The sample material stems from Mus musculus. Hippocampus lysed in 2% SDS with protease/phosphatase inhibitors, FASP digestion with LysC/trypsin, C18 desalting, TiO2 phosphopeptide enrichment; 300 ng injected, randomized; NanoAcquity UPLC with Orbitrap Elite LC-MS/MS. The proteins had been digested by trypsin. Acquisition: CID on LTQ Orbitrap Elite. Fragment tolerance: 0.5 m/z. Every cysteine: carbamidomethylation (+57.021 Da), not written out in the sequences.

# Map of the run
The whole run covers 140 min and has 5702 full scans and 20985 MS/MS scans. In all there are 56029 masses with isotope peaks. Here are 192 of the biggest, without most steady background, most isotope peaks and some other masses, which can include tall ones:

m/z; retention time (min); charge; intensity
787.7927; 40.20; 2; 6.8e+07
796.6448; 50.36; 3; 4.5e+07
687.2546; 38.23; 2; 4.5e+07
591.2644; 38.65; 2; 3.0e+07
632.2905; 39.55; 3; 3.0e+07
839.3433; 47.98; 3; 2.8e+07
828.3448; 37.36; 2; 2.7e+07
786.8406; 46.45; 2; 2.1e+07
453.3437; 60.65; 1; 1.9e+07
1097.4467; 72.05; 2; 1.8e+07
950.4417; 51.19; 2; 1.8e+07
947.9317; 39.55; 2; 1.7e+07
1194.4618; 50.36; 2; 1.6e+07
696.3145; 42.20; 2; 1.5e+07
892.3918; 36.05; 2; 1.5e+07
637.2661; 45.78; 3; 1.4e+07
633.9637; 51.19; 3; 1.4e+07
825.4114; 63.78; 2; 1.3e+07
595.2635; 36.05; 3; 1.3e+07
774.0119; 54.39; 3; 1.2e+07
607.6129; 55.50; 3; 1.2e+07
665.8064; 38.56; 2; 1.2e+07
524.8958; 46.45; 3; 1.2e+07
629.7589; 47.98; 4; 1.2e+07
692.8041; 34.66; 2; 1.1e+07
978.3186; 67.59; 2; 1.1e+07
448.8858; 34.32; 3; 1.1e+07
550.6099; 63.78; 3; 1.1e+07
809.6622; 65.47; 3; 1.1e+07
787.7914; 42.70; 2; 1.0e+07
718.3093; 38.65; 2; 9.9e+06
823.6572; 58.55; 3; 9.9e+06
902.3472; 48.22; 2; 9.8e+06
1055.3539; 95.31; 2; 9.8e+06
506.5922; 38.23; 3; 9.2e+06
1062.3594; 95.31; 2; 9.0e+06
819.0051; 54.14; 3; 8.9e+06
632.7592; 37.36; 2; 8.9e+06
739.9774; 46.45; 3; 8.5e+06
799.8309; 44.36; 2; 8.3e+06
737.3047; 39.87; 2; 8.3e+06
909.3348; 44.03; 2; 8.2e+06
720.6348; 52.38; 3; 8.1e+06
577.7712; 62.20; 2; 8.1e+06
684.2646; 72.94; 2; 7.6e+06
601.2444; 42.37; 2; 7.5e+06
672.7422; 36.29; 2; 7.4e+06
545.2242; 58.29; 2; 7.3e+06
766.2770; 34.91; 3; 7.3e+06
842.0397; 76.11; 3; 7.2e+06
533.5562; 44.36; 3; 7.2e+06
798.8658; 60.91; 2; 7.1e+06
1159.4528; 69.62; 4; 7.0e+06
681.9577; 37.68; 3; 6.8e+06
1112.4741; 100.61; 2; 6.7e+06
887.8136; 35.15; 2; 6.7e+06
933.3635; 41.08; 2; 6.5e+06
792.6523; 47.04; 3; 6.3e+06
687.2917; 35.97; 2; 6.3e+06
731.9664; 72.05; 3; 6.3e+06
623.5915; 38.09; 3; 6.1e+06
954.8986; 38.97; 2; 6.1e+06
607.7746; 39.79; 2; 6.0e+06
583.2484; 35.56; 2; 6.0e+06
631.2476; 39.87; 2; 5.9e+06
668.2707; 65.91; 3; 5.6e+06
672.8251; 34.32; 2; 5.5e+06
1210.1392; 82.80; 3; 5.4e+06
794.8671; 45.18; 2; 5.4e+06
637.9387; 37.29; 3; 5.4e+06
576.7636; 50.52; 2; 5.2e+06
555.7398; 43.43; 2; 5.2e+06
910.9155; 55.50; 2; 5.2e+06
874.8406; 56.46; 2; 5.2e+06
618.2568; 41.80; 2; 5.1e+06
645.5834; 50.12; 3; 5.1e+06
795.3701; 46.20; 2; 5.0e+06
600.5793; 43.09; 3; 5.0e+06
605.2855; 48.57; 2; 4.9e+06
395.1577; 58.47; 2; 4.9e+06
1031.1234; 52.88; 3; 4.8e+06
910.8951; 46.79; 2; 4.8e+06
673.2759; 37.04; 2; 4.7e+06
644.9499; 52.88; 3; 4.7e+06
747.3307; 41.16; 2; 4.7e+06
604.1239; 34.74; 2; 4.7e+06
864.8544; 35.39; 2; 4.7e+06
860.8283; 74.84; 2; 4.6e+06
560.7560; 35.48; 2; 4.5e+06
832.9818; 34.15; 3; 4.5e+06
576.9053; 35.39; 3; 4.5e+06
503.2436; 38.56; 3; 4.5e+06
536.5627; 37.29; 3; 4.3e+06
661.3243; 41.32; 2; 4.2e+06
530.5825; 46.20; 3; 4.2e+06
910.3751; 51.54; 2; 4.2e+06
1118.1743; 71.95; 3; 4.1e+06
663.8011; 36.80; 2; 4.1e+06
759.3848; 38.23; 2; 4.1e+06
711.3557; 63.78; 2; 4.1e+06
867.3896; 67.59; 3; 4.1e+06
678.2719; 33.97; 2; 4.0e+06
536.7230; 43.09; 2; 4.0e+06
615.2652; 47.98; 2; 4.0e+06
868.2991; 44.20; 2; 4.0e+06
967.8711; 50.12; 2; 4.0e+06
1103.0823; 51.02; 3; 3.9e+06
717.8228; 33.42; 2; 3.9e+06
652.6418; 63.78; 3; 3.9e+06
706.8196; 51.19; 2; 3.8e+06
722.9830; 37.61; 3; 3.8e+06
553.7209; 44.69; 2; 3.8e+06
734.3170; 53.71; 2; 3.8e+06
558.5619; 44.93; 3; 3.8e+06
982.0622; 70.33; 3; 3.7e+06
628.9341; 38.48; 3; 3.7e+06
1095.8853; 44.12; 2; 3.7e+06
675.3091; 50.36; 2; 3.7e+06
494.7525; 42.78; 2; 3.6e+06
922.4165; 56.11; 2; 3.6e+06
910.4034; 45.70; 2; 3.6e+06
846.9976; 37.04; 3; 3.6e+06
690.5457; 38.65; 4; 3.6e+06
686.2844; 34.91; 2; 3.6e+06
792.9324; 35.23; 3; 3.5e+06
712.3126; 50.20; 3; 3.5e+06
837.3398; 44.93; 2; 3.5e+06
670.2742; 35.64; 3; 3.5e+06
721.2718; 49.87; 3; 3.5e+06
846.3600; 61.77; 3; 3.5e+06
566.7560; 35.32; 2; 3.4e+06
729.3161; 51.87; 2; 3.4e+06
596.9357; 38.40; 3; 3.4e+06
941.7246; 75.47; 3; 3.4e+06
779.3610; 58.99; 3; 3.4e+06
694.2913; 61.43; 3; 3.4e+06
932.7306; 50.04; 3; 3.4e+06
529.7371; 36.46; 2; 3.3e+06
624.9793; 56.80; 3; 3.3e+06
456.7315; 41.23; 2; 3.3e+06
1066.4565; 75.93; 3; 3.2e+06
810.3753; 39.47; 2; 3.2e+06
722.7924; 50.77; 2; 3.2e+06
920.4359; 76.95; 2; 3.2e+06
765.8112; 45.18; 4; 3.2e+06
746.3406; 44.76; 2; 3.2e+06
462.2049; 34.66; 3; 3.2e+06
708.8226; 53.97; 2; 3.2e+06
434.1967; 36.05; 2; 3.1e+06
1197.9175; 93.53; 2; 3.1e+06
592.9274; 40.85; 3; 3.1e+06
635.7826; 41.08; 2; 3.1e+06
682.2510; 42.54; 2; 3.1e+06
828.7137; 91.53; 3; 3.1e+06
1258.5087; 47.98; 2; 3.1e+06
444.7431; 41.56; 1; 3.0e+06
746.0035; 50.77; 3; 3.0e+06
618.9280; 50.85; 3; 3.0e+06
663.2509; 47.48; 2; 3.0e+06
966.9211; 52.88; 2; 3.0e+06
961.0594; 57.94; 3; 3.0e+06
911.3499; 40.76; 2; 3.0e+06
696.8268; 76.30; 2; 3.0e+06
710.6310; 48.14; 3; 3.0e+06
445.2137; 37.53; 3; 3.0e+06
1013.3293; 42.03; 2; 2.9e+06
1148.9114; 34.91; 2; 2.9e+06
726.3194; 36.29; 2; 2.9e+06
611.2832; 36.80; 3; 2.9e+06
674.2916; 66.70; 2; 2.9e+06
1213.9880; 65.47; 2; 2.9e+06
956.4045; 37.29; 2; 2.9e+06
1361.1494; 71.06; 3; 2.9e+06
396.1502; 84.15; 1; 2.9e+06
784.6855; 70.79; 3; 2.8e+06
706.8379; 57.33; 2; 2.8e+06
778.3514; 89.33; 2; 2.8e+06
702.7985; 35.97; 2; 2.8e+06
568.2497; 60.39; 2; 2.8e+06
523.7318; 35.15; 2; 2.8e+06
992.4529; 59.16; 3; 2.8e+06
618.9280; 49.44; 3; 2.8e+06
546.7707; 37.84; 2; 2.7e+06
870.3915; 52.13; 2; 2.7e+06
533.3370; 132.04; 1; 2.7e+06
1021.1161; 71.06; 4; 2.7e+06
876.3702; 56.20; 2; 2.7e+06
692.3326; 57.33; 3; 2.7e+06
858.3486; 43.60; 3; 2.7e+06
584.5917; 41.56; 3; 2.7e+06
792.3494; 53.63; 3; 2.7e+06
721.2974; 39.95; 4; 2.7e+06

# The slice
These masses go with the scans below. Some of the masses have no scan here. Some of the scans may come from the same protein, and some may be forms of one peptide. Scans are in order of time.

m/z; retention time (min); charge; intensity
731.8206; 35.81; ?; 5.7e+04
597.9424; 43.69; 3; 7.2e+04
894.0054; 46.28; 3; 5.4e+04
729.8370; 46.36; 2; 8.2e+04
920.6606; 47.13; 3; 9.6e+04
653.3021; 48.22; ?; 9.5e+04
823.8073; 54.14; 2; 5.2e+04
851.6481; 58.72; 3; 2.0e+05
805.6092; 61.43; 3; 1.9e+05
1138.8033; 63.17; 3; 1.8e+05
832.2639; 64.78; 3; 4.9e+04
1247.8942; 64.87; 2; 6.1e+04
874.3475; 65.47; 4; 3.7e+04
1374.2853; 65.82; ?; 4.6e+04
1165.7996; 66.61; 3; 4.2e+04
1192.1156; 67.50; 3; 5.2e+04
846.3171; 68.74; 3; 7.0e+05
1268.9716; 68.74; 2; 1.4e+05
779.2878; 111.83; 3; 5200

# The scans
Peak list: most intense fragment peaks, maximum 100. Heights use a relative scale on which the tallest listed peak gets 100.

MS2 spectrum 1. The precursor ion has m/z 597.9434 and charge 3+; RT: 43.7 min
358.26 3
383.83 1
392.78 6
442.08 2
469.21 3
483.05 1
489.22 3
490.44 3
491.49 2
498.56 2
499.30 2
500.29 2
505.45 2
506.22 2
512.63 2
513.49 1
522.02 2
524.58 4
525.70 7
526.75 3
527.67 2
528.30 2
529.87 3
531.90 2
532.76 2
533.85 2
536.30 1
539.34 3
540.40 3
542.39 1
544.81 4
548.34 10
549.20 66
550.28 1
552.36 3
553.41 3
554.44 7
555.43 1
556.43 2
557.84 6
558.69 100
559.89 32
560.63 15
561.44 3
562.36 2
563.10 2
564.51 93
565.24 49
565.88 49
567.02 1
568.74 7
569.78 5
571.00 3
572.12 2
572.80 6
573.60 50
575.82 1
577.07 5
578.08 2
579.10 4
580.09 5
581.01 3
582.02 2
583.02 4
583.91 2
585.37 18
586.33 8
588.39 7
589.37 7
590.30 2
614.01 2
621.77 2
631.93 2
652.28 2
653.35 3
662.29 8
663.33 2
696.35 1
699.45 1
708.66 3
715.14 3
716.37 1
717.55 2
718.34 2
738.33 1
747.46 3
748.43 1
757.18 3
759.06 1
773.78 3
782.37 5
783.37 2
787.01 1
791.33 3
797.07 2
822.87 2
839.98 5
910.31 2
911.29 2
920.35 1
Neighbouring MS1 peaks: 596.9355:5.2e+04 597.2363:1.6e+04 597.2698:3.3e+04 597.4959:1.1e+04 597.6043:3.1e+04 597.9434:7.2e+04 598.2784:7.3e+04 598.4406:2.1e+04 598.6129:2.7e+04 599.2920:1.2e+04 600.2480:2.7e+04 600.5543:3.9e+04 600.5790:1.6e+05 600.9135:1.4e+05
Call: IPEEPTDKS(ph)PETVNR
P(correct): 0.95
Not ruled out: none close
From: Muscular LMNA-interacting protein (Mlip, Q5FW52)
Peak labels: 565.24 (precursor-H3PO4+++) | 560.63 (y14+++) | 548.34 (b5-H2O+) | 469.21 (b4+) | 489.22 (y4+)

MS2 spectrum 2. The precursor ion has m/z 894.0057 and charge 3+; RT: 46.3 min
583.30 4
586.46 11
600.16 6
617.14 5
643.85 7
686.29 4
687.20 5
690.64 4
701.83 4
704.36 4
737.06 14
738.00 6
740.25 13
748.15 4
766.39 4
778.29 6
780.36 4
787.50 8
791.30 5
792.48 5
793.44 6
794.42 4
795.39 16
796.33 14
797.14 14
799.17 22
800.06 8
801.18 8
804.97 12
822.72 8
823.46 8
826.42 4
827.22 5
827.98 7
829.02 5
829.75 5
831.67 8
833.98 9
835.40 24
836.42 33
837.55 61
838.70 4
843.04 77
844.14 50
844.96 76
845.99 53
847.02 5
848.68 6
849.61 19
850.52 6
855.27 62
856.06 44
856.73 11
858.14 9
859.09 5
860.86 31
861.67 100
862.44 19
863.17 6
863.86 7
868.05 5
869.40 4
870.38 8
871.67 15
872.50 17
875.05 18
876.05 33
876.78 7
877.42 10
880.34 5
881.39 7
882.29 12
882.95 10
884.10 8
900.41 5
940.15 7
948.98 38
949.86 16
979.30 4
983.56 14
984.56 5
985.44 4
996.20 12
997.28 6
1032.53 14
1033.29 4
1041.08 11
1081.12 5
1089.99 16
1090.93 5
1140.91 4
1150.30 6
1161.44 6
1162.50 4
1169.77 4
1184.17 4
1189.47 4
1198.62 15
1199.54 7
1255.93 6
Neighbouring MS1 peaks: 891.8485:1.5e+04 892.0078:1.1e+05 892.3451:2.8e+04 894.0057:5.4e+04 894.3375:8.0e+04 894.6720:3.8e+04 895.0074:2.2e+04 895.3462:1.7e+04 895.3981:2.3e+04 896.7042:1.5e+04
Call: GLNGCDS(ph)PDPDADDSVGHSPESEDK
P(correct): 0.99
Not ruled out: none close
From: Myocyte-specific enhancer factor 2C (Mef2c, Q8CFN5)
Peak labels: 861.67 (precursor-H3PO4+++) | 843.04 (y16++) | 837.55 (y23+++) | 948.98 (y18++) | 1089.99 (y20++) | 1198.62 (y22++) | 1032.53 (y19++) | 737.06 (y14++) | 983.56 (y19-H3PO4++) | 996.20 (b9+) | 1041.08 (y20-H3PO4++) | 586.46 (y11++) | 881.39 (b8+) | 997.28 (b9+ iso1) | 617.14 (b6+) | 791.30 (y7+) | 704.36 (y6+)

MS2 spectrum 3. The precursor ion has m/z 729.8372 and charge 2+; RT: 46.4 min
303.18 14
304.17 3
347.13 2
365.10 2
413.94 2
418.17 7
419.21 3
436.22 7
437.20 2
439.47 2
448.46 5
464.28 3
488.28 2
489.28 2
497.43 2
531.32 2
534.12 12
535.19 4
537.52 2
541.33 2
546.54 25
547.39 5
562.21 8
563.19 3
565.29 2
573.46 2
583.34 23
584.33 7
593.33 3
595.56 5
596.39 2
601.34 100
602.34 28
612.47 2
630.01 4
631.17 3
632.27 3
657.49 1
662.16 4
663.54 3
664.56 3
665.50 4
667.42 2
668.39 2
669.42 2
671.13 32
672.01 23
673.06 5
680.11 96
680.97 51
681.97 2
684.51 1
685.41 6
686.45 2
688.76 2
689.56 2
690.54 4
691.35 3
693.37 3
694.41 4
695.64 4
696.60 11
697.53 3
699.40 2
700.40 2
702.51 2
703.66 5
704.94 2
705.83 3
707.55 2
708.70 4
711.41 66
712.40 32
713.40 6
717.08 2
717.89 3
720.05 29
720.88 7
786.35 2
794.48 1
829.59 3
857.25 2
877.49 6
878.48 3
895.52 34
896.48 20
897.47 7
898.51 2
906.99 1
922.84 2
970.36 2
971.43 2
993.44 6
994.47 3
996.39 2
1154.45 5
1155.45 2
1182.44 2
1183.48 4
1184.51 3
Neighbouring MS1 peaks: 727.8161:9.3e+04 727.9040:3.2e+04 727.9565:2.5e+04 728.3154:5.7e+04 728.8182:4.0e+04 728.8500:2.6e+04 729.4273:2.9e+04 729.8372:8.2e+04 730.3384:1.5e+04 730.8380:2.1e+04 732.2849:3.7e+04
Call: HS(ph)AILASPNPDEK
P(correct): 0.90
Not ruled out: none close
From: Syntaxin-1A (Stx1a, O35526)
Peak labels: 583.34 (b11-H2O++) | 1183.48 (b11+) | 1184.51 (b11+ iso1) | 786.35 (y7+)

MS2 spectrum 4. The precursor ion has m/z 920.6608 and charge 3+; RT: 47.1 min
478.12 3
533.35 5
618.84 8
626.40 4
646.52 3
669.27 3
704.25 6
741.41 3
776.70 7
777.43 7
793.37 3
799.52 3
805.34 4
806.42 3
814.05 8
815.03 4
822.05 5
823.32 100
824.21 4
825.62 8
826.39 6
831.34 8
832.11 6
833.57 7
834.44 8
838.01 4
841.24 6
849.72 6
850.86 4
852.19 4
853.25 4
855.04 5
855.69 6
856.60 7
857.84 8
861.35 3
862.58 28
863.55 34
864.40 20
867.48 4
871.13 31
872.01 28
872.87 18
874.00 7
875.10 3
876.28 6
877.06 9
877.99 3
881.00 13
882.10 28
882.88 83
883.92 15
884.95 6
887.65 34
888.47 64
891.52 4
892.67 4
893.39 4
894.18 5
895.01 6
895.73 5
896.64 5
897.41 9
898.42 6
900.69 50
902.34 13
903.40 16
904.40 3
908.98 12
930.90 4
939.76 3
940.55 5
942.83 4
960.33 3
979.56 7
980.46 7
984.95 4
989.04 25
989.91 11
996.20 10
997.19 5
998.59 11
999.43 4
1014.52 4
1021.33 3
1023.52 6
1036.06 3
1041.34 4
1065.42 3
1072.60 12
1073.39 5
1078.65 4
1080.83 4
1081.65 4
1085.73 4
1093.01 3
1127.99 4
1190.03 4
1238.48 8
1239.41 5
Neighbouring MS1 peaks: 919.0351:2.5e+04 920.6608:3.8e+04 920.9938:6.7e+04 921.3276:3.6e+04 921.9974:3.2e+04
Relative to scan 2, this peptide measures about 79.97 Da heavier. The peaks in common include scan 2's b8+, b9+ and y6+. Moved by the same mass, divided by the ion's charge: that scan's y7+ to 871.13, y16++ to 882.88, y18++ to 989.04, y19++ to 1072.60.
Call: GLNGCDS(ph)PDPDADDSVGHS(ph)PESEDK
P(correct): 0.90
Not ruled out: GLNGCDS(ph)PDPDADDSVGHSPES(ph)EDK - 0.05
From: Myocyte-specific enhancer factor 2C (Mef2c, Q8CFN5)
Peak labels, assuming the first: 882.88 (y16++) | 888.47 (precursor-H3PO4+++) | 871.13 (y7+) | 989.04 (y18++) | 881.00 (b8+) | 1072.60 (y19++) | 996.20 (b9+) | 877.06 (b17++) | 834.44 (y15++) | 704.25 (y6+) | 997.19 (b9+ iso1) | 478.12 (y4+)

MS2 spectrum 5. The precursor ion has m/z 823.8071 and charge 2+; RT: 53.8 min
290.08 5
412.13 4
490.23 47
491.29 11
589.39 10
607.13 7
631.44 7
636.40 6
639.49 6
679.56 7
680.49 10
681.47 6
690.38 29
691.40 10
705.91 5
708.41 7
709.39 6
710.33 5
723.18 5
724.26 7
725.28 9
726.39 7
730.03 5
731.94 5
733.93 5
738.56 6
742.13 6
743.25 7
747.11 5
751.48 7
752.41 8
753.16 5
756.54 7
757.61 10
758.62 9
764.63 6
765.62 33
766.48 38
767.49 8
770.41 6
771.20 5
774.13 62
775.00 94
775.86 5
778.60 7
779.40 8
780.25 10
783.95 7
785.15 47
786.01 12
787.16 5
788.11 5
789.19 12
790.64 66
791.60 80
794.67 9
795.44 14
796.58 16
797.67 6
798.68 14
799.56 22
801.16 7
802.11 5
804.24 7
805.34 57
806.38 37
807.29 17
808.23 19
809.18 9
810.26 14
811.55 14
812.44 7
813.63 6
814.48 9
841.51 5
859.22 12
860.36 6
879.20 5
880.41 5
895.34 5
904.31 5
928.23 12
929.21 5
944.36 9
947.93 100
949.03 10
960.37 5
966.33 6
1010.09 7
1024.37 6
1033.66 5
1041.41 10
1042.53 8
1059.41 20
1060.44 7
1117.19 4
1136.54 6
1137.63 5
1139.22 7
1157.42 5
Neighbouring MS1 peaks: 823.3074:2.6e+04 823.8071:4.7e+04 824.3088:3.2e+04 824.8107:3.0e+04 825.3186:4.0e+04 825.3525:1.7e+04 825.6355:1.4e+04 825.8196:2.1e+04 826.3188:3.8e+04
Call: DS(ph)DDDDDVTVTVDR
P(correct): 0.98
Not ruled out: none close
From: Syntaxin-1A (Stx1a, O35526)
Peak labels: 775.00 (precursor-H3PO4++) | 490.23 (y4+) | 766.48 (y13++) | 690.38 (y6+) | 1059.41 (b10-H3PO4+) | 789.19 (y7+) | 859.22 (b8-H3PO4+) | 491.29 (y4+ iso1) | 589.39 (y5+) | 691.40 (y6+ iso1) | 725.28 (b6-H2O+) | 1060.44 (b10-H3PO4+ iso1) | 1139.22 (b10-H2O+) | 743.25 (b6+) | 860.36 (b8-H3PO4+ iso1) | 960.37 (b9-H3PO4+) | 290.08 (y2+) | 1157.42 (b10+)

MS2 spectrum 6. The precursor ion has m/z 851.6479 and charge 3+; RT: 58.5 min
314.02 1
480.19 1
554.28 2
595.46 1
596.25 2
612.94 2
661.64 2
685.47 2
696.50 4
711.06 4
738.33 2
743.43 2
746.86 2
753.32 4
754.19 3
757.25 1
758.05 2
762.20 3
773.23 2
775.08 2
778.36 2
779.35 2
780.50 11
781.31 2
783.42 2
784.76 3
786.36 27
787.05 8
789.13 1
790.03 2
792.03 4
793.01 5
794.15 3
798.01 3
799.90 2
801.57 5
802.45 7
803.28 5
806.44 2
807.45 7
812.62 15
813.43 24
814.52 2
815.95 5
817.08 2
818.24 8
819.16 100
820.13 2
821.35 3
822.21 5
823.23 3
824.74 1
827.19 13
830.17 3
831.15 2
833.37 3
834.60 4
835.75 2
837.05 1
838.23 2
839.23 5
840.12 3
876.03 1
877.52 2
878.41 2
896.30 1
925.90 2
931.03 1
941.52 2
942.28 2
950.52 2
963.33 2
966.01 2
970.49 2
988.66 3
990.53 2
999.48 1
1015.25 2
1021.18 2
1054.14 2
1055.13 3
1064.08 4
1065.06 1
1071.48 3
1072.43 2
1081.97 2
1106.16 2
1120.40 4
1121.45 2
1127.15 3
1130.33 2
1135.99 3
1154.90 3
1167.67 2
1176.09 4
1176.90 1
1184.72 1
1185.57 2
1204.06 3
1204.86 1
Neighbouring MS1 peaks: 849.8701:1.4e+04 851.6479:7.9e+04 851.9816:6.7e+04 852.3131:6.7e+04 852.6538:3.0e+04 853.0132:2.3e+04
Call: none found

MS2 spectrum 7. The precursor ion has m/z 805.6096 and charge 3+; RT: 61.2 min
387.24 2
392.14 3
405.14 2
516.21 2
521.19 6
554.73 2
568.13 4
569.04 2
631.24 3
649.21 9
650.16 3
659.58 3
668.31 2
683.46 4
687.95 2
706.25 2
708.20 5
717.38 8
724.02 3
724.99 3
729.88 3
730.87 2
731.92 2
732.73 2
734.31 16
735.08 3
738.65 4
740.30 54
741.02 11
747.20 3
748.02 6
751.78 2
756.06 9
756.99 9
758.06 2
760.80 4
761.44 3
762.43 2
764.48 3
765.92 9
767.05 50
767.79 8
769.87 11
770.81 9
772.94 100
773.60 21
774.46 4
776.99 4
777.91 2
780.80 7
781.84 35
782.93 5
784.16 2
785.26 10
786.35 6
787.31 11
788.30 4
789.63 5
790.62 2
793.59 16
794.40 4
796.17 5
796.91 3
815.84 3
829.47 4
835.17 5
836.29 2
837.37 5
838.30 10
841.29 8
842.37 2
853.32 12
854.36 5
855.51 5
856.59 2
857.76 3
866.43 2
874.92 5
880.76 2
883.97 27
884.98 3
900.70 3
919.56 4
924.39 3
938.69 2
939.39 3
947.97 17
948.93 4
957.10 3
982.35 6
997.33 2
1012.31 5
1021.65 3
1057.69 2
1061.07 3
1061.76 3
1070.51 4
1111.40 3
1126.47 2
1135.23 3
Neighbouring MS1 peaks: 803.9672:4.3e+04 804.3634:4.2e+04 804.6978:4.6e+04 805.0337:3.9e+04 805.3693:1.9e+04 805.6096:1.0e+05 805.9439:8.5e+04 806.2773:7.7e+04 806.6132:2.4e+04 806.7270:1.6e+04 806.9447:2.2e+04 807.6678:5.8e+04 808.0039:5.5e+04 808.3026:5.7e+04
Call: FEDEGAGFEES(ph)S(ph)ETGDYEEK
P(correct): 0.98
Not ruled out: none close
From: Microtubule-associated protein 1B (Map1b, P14873)
Peak labels: 772.94 (precursor-H3PO4+++) | 740.30 (y6+) | 781.84 (y12++) | 883.97 (y14++) | 947.97 (y16++) | 853.32 (b8+) | 838.30 (b14++) | 649.21 (b6+) | 841.29 (y7+) | 717.38 (y11++) | 982.35 (b9+) | 521.19 (b4+) | 854.36 (b8+ iso1) | 392.14 (b3+) | 650.16 (b6+ iso1) | 1111.40 (b10+) | 842.37 (y7+ iso1) | 706.25 (b7+) | 405.14 (y3+)

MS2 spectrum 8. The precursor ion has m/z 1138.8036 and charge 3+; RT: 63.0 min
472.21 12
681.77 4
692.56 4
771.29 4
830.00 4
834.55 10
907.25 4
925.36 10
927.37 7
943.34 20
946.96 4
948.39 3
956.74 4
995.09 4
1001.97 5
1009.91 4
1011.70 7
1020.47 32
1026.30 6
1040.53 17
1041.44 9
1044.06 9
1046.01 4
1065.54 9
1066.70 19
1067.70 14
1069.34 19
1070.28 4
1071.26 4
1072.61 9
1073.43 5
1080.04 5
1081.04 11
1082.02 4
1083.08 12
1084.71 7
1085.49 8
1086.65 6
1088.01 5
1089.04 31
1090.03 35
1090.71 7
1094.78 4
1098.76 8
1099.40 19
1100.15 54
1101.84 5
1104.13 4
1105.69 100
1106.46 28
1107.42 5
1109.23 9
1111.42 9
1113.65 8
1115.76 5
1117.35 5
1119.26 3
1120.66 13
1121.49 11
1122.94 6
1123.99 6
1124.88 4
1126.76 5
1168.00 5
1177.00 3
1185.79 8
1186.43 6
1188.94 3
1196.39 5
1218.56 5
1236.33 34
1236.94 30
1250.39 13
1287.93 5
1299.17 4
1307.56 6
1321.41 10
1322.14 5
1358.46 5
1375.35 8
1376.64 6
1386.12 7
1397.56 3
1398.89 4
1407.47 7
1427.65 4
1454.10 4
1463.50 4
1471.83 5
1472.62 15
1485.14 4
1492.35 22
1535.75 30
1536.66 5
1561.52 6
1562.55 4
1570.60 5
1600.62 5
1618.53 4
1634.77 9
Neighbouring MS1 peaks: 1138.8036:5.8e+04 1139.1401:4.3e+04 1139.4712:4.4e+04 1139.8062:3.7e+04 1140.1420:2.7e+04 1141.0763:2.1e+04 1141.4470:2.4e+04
Call: GSAESPDEGITTTEGEGECEQT(ph)PEELEPVEK
P(correct): 0.99
Not ruled out: none close
From: Microtubule-associated protein 1B (Map1b, P14873)
Peak labels: 1105.69 (precursor-H3PO4+++) | 1236.33 (y21++) | 1020.47 (y17++) | 1535.75 (y27++) | 1492.35 (y26++) | 943.34 (b10+) | 1069.34 (y9+) | 1250.39 (y10+) | 1083.08 (b21++) | 472.21 (y4+) | 1321.41 (y23++) | 925.36 (b10-H2O+) | 834.55 (y13++) | 1634.77 (b30++) | 1375.35 (b14+) | 1386.12 (y24++) | 927.37 (y15++) | 1407.47 (b26++) | 1026.30 (b11-H2O+) | 1561.52 (b16+) | 1562.55 (b16+ iso1) | 1070.28 (y9+ iso1) | 1618.53 (b17+)

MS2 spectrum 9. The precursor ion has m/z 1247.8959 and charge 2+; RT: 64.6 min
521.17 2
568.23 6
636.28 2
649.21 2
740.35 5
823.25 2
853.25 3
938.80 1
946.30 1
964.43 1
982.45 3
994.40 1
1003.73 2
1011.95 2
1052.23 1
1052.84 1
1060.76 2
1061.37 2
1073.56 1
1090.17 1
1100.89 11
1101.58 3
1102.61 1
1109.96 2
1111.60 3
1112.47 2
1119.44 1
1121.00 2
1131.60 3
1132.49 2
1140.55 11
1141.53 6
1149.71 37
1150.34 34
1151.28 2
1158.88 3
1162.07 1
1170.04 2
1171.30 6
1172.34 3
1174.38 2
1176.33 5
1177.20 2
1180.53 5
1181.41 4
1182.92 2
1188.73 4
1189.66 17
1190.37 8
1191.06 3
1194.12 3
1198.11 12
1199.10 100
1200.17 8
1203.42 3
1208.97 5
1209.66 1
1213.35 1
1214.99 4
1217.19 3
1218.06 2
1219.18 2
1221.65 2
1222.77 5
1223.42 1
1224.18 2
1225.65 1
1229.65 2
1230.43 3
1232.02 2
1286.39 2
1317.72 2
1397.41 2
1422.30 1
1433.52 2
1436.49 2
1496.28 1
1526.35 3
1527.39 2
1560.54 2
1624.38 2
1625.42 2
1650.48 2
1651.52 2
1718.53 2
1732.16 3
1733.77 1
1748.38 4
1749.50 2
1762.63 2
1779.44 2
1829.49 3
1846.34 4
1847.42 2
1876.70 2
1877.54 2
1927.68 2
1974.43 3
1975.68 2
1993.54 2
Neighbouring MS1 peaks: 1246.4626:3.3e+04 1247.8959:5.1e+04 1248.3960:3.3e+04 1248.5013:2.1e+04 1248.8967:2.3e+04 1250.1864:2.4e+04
Against scan 7, the neutral mass is about 79.97 Da heavier. Shared peaks include that scan's b4+, b8+, b9+, b10+ and y6+.
Call: FEDEGAGFEES(ph)S(ph)ET(ph)GDYEEK
P(correct): 0.90
Not ruled out: none close
From: Microtubule-associated protein 1B (Map1b, P14873)
Peak labels: 1199.10 (precursor-H3PO4++) | 1100.89 (y18-H2O++) | 568.23 (y4+) | 1180.53 (b11-H3PO4+) | 740.35 (y6+) | 1181.41 (b11-H3PO4+ iso1) | 1748.38 (y14-H3PO4+) | 1111.60 (b10+) | 982.45 (b9+) | 853.25 (b8+) | 1217.19 (y9+) | 1174.38 (y19++) | 1749.50 (y14-H3PO4+ iso1) | 1624.38 (y12-H2O+) | 1218.06 (y9+ iso1) | 1877.54 (y16-H3PO4+ iso1) | 521.17 (b4+) | 1286.39 (y10-H3PO4+) | 1109.96 (y18++) | 1112.47 (b10+ iso1) | 1876.70 (y16-H3PO4+) | 1119.44 (y9-H3PO4+)

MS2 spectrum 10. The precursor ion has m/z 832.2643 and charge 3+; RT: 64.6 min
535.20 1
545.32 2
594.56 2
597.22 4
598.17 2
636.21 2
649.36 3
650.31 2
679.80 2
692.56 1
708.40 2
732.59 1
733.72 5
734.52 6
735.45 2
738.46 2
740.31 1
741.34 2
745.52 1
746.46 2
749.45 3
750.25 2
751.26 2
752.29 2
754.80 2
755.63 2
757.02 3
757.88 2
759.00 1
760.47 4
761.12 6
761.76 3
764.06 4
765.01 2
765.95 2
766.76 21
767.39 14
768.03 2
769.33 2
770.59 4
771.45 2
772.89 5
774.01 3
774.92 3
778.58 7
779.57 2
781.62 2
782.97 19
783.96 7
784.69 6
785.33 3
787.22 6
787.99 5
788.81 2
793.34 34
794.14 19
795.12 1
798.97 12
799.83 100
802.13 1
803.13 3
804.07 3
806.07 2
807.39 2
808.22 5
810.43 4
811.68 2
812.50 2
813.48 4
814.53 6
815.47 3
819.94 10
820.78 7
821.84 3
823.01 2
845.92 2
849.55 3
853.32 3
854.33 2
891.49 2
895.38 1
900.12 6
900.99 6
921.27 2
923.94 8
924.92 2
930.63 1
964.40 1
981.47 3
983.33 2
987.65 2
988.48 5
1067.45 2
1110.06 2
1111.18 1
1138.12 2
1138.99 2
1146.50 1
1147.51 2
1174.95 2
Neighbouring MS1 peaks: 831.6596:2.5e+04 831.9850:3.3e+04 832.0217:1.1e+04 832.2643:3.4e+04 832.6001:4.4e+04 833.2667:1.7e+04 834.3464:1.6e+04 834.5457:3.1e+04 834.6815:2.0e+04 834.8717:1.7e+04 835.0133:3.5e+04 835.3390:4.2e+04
Call: FEDEGAGFEES(ph)S(ph)ETGDY(ph)EEK
P(correct): 0.25
Not ruled out: FEDEGAGFEES(ph)S(ph)ET(ph)GDYEEK - 0.10; something else - 0.65
From: Microtubule-associated protein 1B (Map1b, P14873), if the peptide is right
Peak labels, assuming the first: 799.83 (precursor-H3PO4+++) | 819.94 (y6+) | 649.36 (b6+) | 853.32 (b8+) | 921.27 (y7+) | 854.33 (b8+ iso1) | 650.31 (b6+ iso1)

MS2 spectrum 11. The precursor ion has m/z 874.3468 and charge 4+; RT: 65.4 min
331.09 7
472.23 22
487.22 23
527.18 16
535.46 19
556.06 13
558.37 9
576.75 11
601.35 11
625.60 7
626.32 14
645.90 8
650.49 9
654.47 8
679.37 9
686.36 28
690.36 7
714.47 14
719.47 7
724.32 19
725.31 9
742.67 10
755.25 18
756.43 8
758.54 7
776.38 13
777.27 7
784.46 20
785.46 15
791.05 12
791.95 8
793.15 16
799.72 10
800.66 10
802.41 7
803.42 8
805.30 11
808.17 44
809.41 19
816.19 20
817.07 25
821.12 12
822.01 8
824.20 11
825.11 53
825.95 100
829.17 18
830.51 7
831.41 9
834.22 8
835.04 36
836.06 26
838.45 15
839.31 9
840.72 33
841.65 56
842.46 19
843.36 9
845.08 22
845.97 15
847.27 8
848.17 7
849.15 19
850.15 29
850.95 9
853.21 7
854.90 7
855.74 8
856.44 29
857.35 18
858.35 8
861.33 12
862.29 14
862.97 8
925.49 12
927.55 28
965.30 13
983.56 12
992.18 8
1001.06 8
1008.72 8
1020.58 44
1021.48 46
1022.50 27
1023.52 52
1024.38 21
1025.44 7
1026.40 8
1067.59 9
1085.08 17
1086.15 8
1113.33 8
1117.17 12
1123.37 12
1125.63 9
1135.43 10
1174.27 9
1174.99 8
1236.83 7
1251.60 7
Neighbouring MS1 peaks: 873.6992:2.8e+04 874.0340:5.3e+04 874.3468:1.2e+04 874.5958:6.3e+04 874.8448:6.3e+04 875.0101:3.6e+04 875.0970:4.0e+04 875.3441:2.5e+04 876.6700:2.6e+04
Compared with scan 8, the neutral mass is about 79.97 Da heavier. Recurring here: that scan's y4+, y15++ and y17++. Moved by the same mass: that scan's b10+ to 1023.52.
Call: GSAES(ph)PDEGITTTEGEGECEQT(ph)PEELEPVEK
P(correct): 0.80
Not ruled out: GS(ph)AESPDEGITTTEGEGECEQT(ph)PEELEPVEK - 0.15
From: Microtubule-associated protein 1B (Map1b, P14873)
Peak labels, assuming the first: 1023.52 (b10+) | 1020.58 (y17++) | 840.72 (b17-H2O++) | 927.55 (y15++) | 472.23 (y4+) | 1024.38 (b10+ iso1) | 535.46 (y9++) | 724.32 (b7+) | 755.25 (b8-H3PO4+) | 1085.08 (y18++) | 714.47 (y6+) | 601.35 (y5+) | 1135.43 (y19++) | 725.31 (b7+ iso1) | 992.18 (y16++) | 756.43 (b8-H3PO4+ iso1) | 1026.40 (b11-H3PO4+) | 853.21 (b8+) | 1236.83 (y21++)

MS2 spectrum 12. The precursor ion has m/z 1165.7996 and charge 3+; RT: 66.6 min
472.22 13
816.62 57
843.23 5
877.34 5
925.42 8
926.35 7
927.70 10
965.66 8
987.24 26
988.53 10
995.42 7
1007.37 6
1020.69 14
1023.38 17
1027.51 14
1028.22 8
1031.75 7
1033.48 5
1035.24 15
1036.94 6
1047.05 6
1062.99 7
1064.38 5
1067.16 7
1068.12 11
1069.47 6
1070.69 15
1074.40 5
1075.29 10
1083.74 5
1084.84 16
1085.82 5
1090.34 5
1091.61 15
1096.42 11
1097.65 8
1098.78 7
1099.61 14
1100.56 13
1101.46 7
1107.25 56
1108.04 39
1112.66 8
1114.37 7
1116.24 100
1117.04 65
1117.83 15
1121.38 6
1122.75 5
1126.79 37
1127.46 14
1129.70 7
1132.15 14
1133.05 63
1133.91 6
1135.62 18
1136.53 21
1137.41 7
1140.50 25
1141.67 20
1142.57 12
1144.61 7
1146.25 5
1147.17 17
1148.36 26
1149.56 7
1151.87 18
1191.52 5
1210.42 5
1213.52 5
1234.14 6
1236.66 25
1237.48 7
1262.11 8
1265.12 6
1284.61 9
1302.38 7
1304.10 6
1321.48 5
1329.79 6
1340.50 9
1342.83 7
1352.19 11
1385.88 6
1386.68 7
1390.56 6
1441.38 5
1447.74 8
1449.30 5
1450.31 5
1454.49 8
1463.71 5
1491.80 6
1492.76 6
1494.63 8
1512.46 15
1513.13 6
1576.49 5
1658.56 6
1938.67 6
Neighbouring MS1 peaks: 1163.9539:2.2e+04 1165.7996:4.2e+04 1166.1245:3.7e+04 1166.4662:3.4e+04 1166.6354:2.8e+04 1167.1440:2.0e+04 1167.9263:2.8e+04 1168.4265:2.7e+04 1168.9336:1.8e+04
Call: GSAES(ph)PDEGITTTEGEGECEQT(ph)PEELEPVEK via the M+1 peak
P(correct): 0.70
Not ruled out: GS(ph)AESPDEGITTTEGEGECEQT(ph)PEELEPVEK via the M+1 peak - 0.15; something else - 0.15
From: Microtubule-associated protein 1B (Map1b, P14873)
Peak labels, assuming the first: 1133.05 (precursor-H3PO4+++) | 1236.66 (y21++) | 1135.62 (y19++) | 1023.38 (b10+) | 1084.84 (y18++) | 1512.46 (b15+ or b27++) | 1020.69 (y17++) | 1127.46 (b12-H3PO4+) | 472.22 (y4+) | 1096.42 (a11+) | 927.70 (y15++) | 1494.63 (b15-H2O+) | 1262.11 (b23++) | 925.42 (b10-H3PO4+) | 1447.74 (b26++) | 1069.47 (y9+) | 1321.48 (y23++)

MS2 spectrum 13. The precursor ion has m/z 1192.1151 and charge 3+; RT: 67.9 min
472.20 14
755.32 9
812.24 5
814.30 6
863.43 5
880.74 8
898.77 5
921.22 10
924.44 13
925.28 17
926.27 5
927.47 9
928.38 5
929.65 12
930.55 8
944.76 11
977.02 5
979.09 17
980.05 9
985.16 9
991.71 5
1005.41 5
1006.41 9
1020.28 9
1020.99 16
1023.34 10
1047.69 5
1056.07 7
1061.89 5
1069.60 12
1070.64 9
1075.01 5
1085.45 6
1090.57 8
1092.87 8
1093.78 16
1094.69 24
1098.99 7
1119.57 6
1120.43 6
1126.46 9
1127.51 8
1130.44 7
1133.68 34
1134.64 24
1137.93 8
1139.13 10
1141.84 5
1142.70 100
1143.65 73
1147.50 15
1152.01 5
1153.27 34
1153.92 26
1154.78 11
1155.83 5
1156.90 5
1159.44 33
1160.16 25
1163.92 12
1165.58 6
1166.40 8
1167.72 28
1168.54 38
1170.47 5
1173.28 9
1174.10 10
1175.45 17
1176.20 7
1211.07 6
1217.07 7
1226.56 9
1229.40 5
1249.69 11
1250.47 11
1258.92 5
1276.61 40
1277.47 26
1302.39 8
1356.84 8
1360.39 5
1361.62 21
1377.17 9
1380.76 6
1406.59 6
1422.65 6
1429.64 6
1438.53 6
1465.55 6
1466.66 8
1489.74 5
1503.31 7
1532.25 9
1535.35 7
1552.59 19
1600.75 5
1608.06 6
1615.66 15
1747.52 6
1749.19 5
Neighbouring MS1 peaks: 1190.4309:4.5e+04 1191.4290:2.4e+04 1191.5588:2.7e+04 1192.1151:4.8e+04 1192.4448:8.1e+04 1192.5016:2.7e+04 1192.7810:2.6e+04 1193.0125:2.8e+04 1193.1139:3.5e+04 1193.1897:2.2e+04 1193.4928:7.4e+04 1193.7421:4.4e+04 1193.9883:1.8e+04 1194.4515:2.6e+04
Compared with scan 8, the neutral mass is about 159.93 Da heavier. The peaks in common include scan 8's y4+, y9+, y10+, y15++ and y17++. Moved by the same mass, divided by the ion's charge: scan 8's b14+ to 1535.35, y27++ to 1615.66.
Call: GSAES(ph)PDEGITTT(ph)EGEGECEQT(ph)PEELEPVEK
P(correct): 0.80
Not ruled out: GS(ph)AESPDEGITTT(ph)EGEGECEQT(ph)PEELEPVEK - 0.10
From: Microtubule-associated protein 1B (Map1b, P14873)
Peak labels, assuming the first: 1276.61 (y21++) | 1159.44 (precursor-H3PO4+++) | 1153.92 (b21-H2O++) | 1361.62 (y23++ or y11-NH3+) | 925.28 (b10-H3PO4+) | 1175.45 (y19++) | 1615.66 (y27++) | 472.20 (y4+) | 1069.60 (y9+) | 1250.47 (y10+) | 1023.34 (b10+) | 1532.25 (y26++) | 1126.46 (y19-H3PO4++) | 755.32 (b8-H3PO4+) | 1377.17 (y24-H3PO4++) | 927.47 (y15++) | 1020.28 (y17++) | 1070.64 (y9+ iso1) | 1503.31 (b27-H3PO4++) | 1535.35 (b14+) | 1098.99 (b20++) | 1406.59 (b13+) | 1438.53 (b26-H3PO4++) | 1600.75 (b28++) | 1005.41 (b10-H2O+) | 926.27 (b10-H3PO4+ iso1) | 1489.74 (y12-H2O+)

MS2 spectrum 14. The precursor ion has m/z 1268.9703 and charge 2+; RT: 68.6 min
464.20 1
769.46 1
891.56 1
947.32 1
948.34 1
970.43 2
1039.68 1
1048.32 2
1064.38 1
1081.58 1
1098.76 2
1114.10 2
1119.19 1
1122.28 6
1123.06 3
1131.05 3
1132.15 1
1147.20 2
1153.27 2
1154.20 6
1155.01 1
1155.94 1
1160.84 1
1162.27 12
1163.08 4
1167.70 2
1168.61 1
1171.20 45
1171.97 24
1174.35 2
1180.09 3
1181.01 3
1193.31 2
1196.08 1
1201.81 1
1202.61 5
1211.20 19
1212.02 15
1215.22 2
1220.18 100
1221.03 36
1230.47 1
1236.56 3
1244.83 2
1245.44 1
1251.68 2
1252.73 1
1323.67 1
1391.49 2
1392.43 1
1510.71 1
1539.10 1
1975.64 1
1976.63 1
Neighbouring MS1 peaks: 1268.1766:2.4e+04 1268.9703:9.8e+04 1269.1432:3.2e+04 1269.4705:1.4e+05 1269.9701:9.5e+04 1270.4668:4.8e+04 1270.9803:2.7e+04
Call: IAELEEERS(ph)QGS(ph)TSNS(ph)DWMK
P(correct): 0.40
Not ruled out: IAELEEERS(ph)QGS(ph)TS(ph)NSDWMK - 0.40; IAELEEERS(ph)QGS(ph)T(ph)SNSDWMK - 0.05; something else - 0.15
From: Microtubule-associated protein 1B (Map1b, P14873)
Peak labels, assuming the first: 1220.18 (precursor-H3PO4++) | 1174.35 (y10-H3PO4+) | 1048.32 (y8+) | 1391.49 (b12-H3PO4+) | 1976.63 (b17-H3PO4+ iso1) | 1392.43 (b12-H3PO4+ iso1) | 1975.64 (b17-H3PO4+)

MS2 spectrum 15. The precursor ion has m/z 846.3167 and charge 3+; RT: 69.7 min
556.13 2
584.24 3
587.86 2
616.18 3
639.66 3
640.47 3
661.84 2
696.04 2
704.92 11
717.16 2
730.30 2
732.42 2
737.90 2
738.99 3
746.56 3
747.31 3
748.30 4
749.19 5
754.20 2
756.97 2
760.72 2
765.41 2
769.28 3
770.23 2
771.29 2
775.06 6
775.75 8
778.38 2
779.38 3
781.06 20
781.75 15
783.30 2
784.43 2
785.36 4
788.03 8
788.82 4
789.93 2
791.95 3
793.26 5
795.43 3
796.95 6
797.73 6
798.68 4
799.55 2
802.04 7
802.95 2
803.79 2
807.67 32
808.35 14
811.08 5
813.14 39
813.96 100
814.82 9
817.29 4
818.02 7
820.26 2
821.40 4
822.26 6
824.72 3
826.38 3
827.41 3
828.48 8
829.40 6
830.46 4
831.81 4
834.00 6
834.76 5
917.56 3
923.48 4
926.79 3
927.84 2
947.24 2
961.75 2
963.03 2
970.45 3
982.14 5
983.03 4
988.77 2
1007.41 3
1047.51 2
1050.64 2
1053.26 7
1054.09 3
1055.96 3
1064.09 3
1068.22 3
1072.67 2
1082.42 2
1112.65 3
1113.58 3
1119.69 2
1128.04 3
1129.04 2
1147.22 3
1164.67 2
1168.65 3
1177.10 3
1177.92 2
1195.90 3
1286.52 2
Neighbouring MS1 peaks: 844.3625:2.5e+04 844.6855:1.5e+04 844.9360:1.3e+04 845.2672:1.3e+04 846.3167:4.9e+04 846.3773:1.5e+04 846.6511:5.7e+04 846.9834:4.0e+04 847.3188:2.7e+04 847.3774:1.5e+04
Call: IAELEEERS(ph)QGS(ph)TS(ph)NSDWMK
P(correct): 0.35
Not ruled out: IAELEEERS(ph)QGS(ph)TSNS(ph)DWMK - 0.30; IAELEEERS(ph)QGST(ph)S(ph)NSDWMK - 0.10; IAELEEERS(ph)QGST(ph)SNS(ph)DWMK - 0.10; something else - 0.15
From: Microtubule-associated protein 1B (Map1b, P14873)
Peak labels, assuming the first: 813.96 (precursor-H3PO4+++) | 970.45 (b8+) | 947.24 (y7+)

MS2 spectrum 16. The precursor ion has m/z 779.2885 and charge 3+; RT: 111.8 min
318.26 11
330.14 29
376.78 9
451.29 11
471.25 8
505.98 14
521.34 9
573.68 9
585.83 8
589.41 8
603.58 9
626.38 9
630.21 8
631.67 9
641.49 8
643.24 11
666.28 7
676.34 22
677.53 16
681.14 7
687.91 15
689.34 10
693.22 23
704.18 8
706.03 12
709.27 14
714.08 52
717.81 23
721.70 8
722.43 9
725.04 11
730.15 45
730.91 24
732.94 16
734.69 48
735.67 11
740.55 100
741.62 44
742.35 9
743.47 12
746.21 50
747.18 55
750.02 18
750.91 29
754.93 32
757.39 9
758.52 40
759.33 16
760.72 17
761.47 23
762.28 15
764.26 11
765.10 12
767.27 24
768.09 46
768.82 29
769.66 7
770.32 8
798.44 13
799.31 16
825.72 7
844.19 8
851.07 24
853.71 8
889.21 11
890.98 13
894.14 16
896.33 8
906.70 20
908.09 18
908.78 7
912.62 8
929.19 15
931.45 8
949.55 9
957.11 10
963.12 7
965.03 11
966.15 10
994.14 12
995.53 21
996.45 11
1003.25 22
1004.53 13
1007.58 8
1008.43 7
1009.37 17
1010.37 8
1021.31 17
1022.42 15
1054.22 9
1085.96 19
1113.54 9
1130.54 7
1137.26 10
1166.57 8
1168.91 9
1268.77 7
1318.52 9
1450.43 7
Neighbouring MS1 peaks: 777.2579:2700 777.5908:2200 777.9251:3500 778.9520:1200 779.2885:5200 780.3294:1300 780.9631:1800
Call: no confident match

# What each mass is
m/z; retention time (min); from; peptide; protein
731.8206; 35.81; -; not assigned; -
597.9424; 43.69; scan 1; IPEEPTDKS(ph)PETVNR; Mlip
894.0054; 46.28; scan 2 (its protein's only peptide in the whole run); GLNGCDS(ph)PDPDADDSVGHSPESEDK; Mef2c (rests on one peptide)
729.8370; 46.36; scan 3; HS(ph)AILASPNPDEK; Stx1a
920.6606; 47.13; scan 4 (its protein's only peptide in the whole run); GLNGCDS(ph)PDPDADDSVGHS(ph)PESEDK (site uncertain); Mef2c (rests on one peptide)
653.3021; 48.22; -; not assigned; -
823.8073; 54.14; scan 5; DS(ph)DDDDDVTVTVDR; Stx1a
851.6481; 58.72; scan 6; not assigned; -
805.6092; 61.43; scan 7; FEDEGAGFEES(ph)S(ph)ETGDYEEK; Map1b
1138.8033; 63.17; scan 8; GSAESPDEGITTTEGEGECEQT(ph)PEELEPVEK; Map1b
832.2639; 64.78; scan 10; FEDEGAGFEES(ph)S(ph)ETGDY(ph)EEK (only a guess); Map1b, if the peptide is right
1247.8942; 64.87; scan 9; FEDEGAGFEES(ph)S(ph)ET(ph)GDYEEK; Map1b
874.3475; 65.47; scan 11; GSAES(ph)PDEGITTTEGEGECEQT(ph)PEELEPVEK (site uncertain); Map1b
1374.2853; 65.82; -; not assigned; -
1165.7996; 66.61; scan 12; GSAES(ph)PDEGITTTEGEGECEQT(ph)PEELEPVEK via the M+1 peak (site uncertain); Map1b
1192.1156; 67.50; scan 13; GSAES(ph)PDEGITTT(ph)EGEGECEQT(ph)PEELEPVEK (site uncertain); Map1b
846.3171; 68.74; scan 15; IAELEEERS(ph)QGS(ph)TS(ph)NSDWMK (site uncertain); Map1b
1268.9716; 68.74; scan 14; IAELEEERS(ph)QGS(ph)TSNS(ph)DWMK (site uncertain); Map1b
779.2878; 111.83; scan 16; not assigned; -

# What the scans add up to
- Scans 3 and 5: 2 peptides of Syntaxin-1A (Stx1a, O35526). These scans cover residues 13-26 and 58-70 of its 288 residues.
- Scans 7, 8, 9, 11, 12, 13, 14 and 15: 3 peptides of Microtubule-associated protein 1B (Map1b, P14873). These scans cover residues 328-347, 884-914 and 923-942 of its 2464 residues. Scan 10 may belong here too.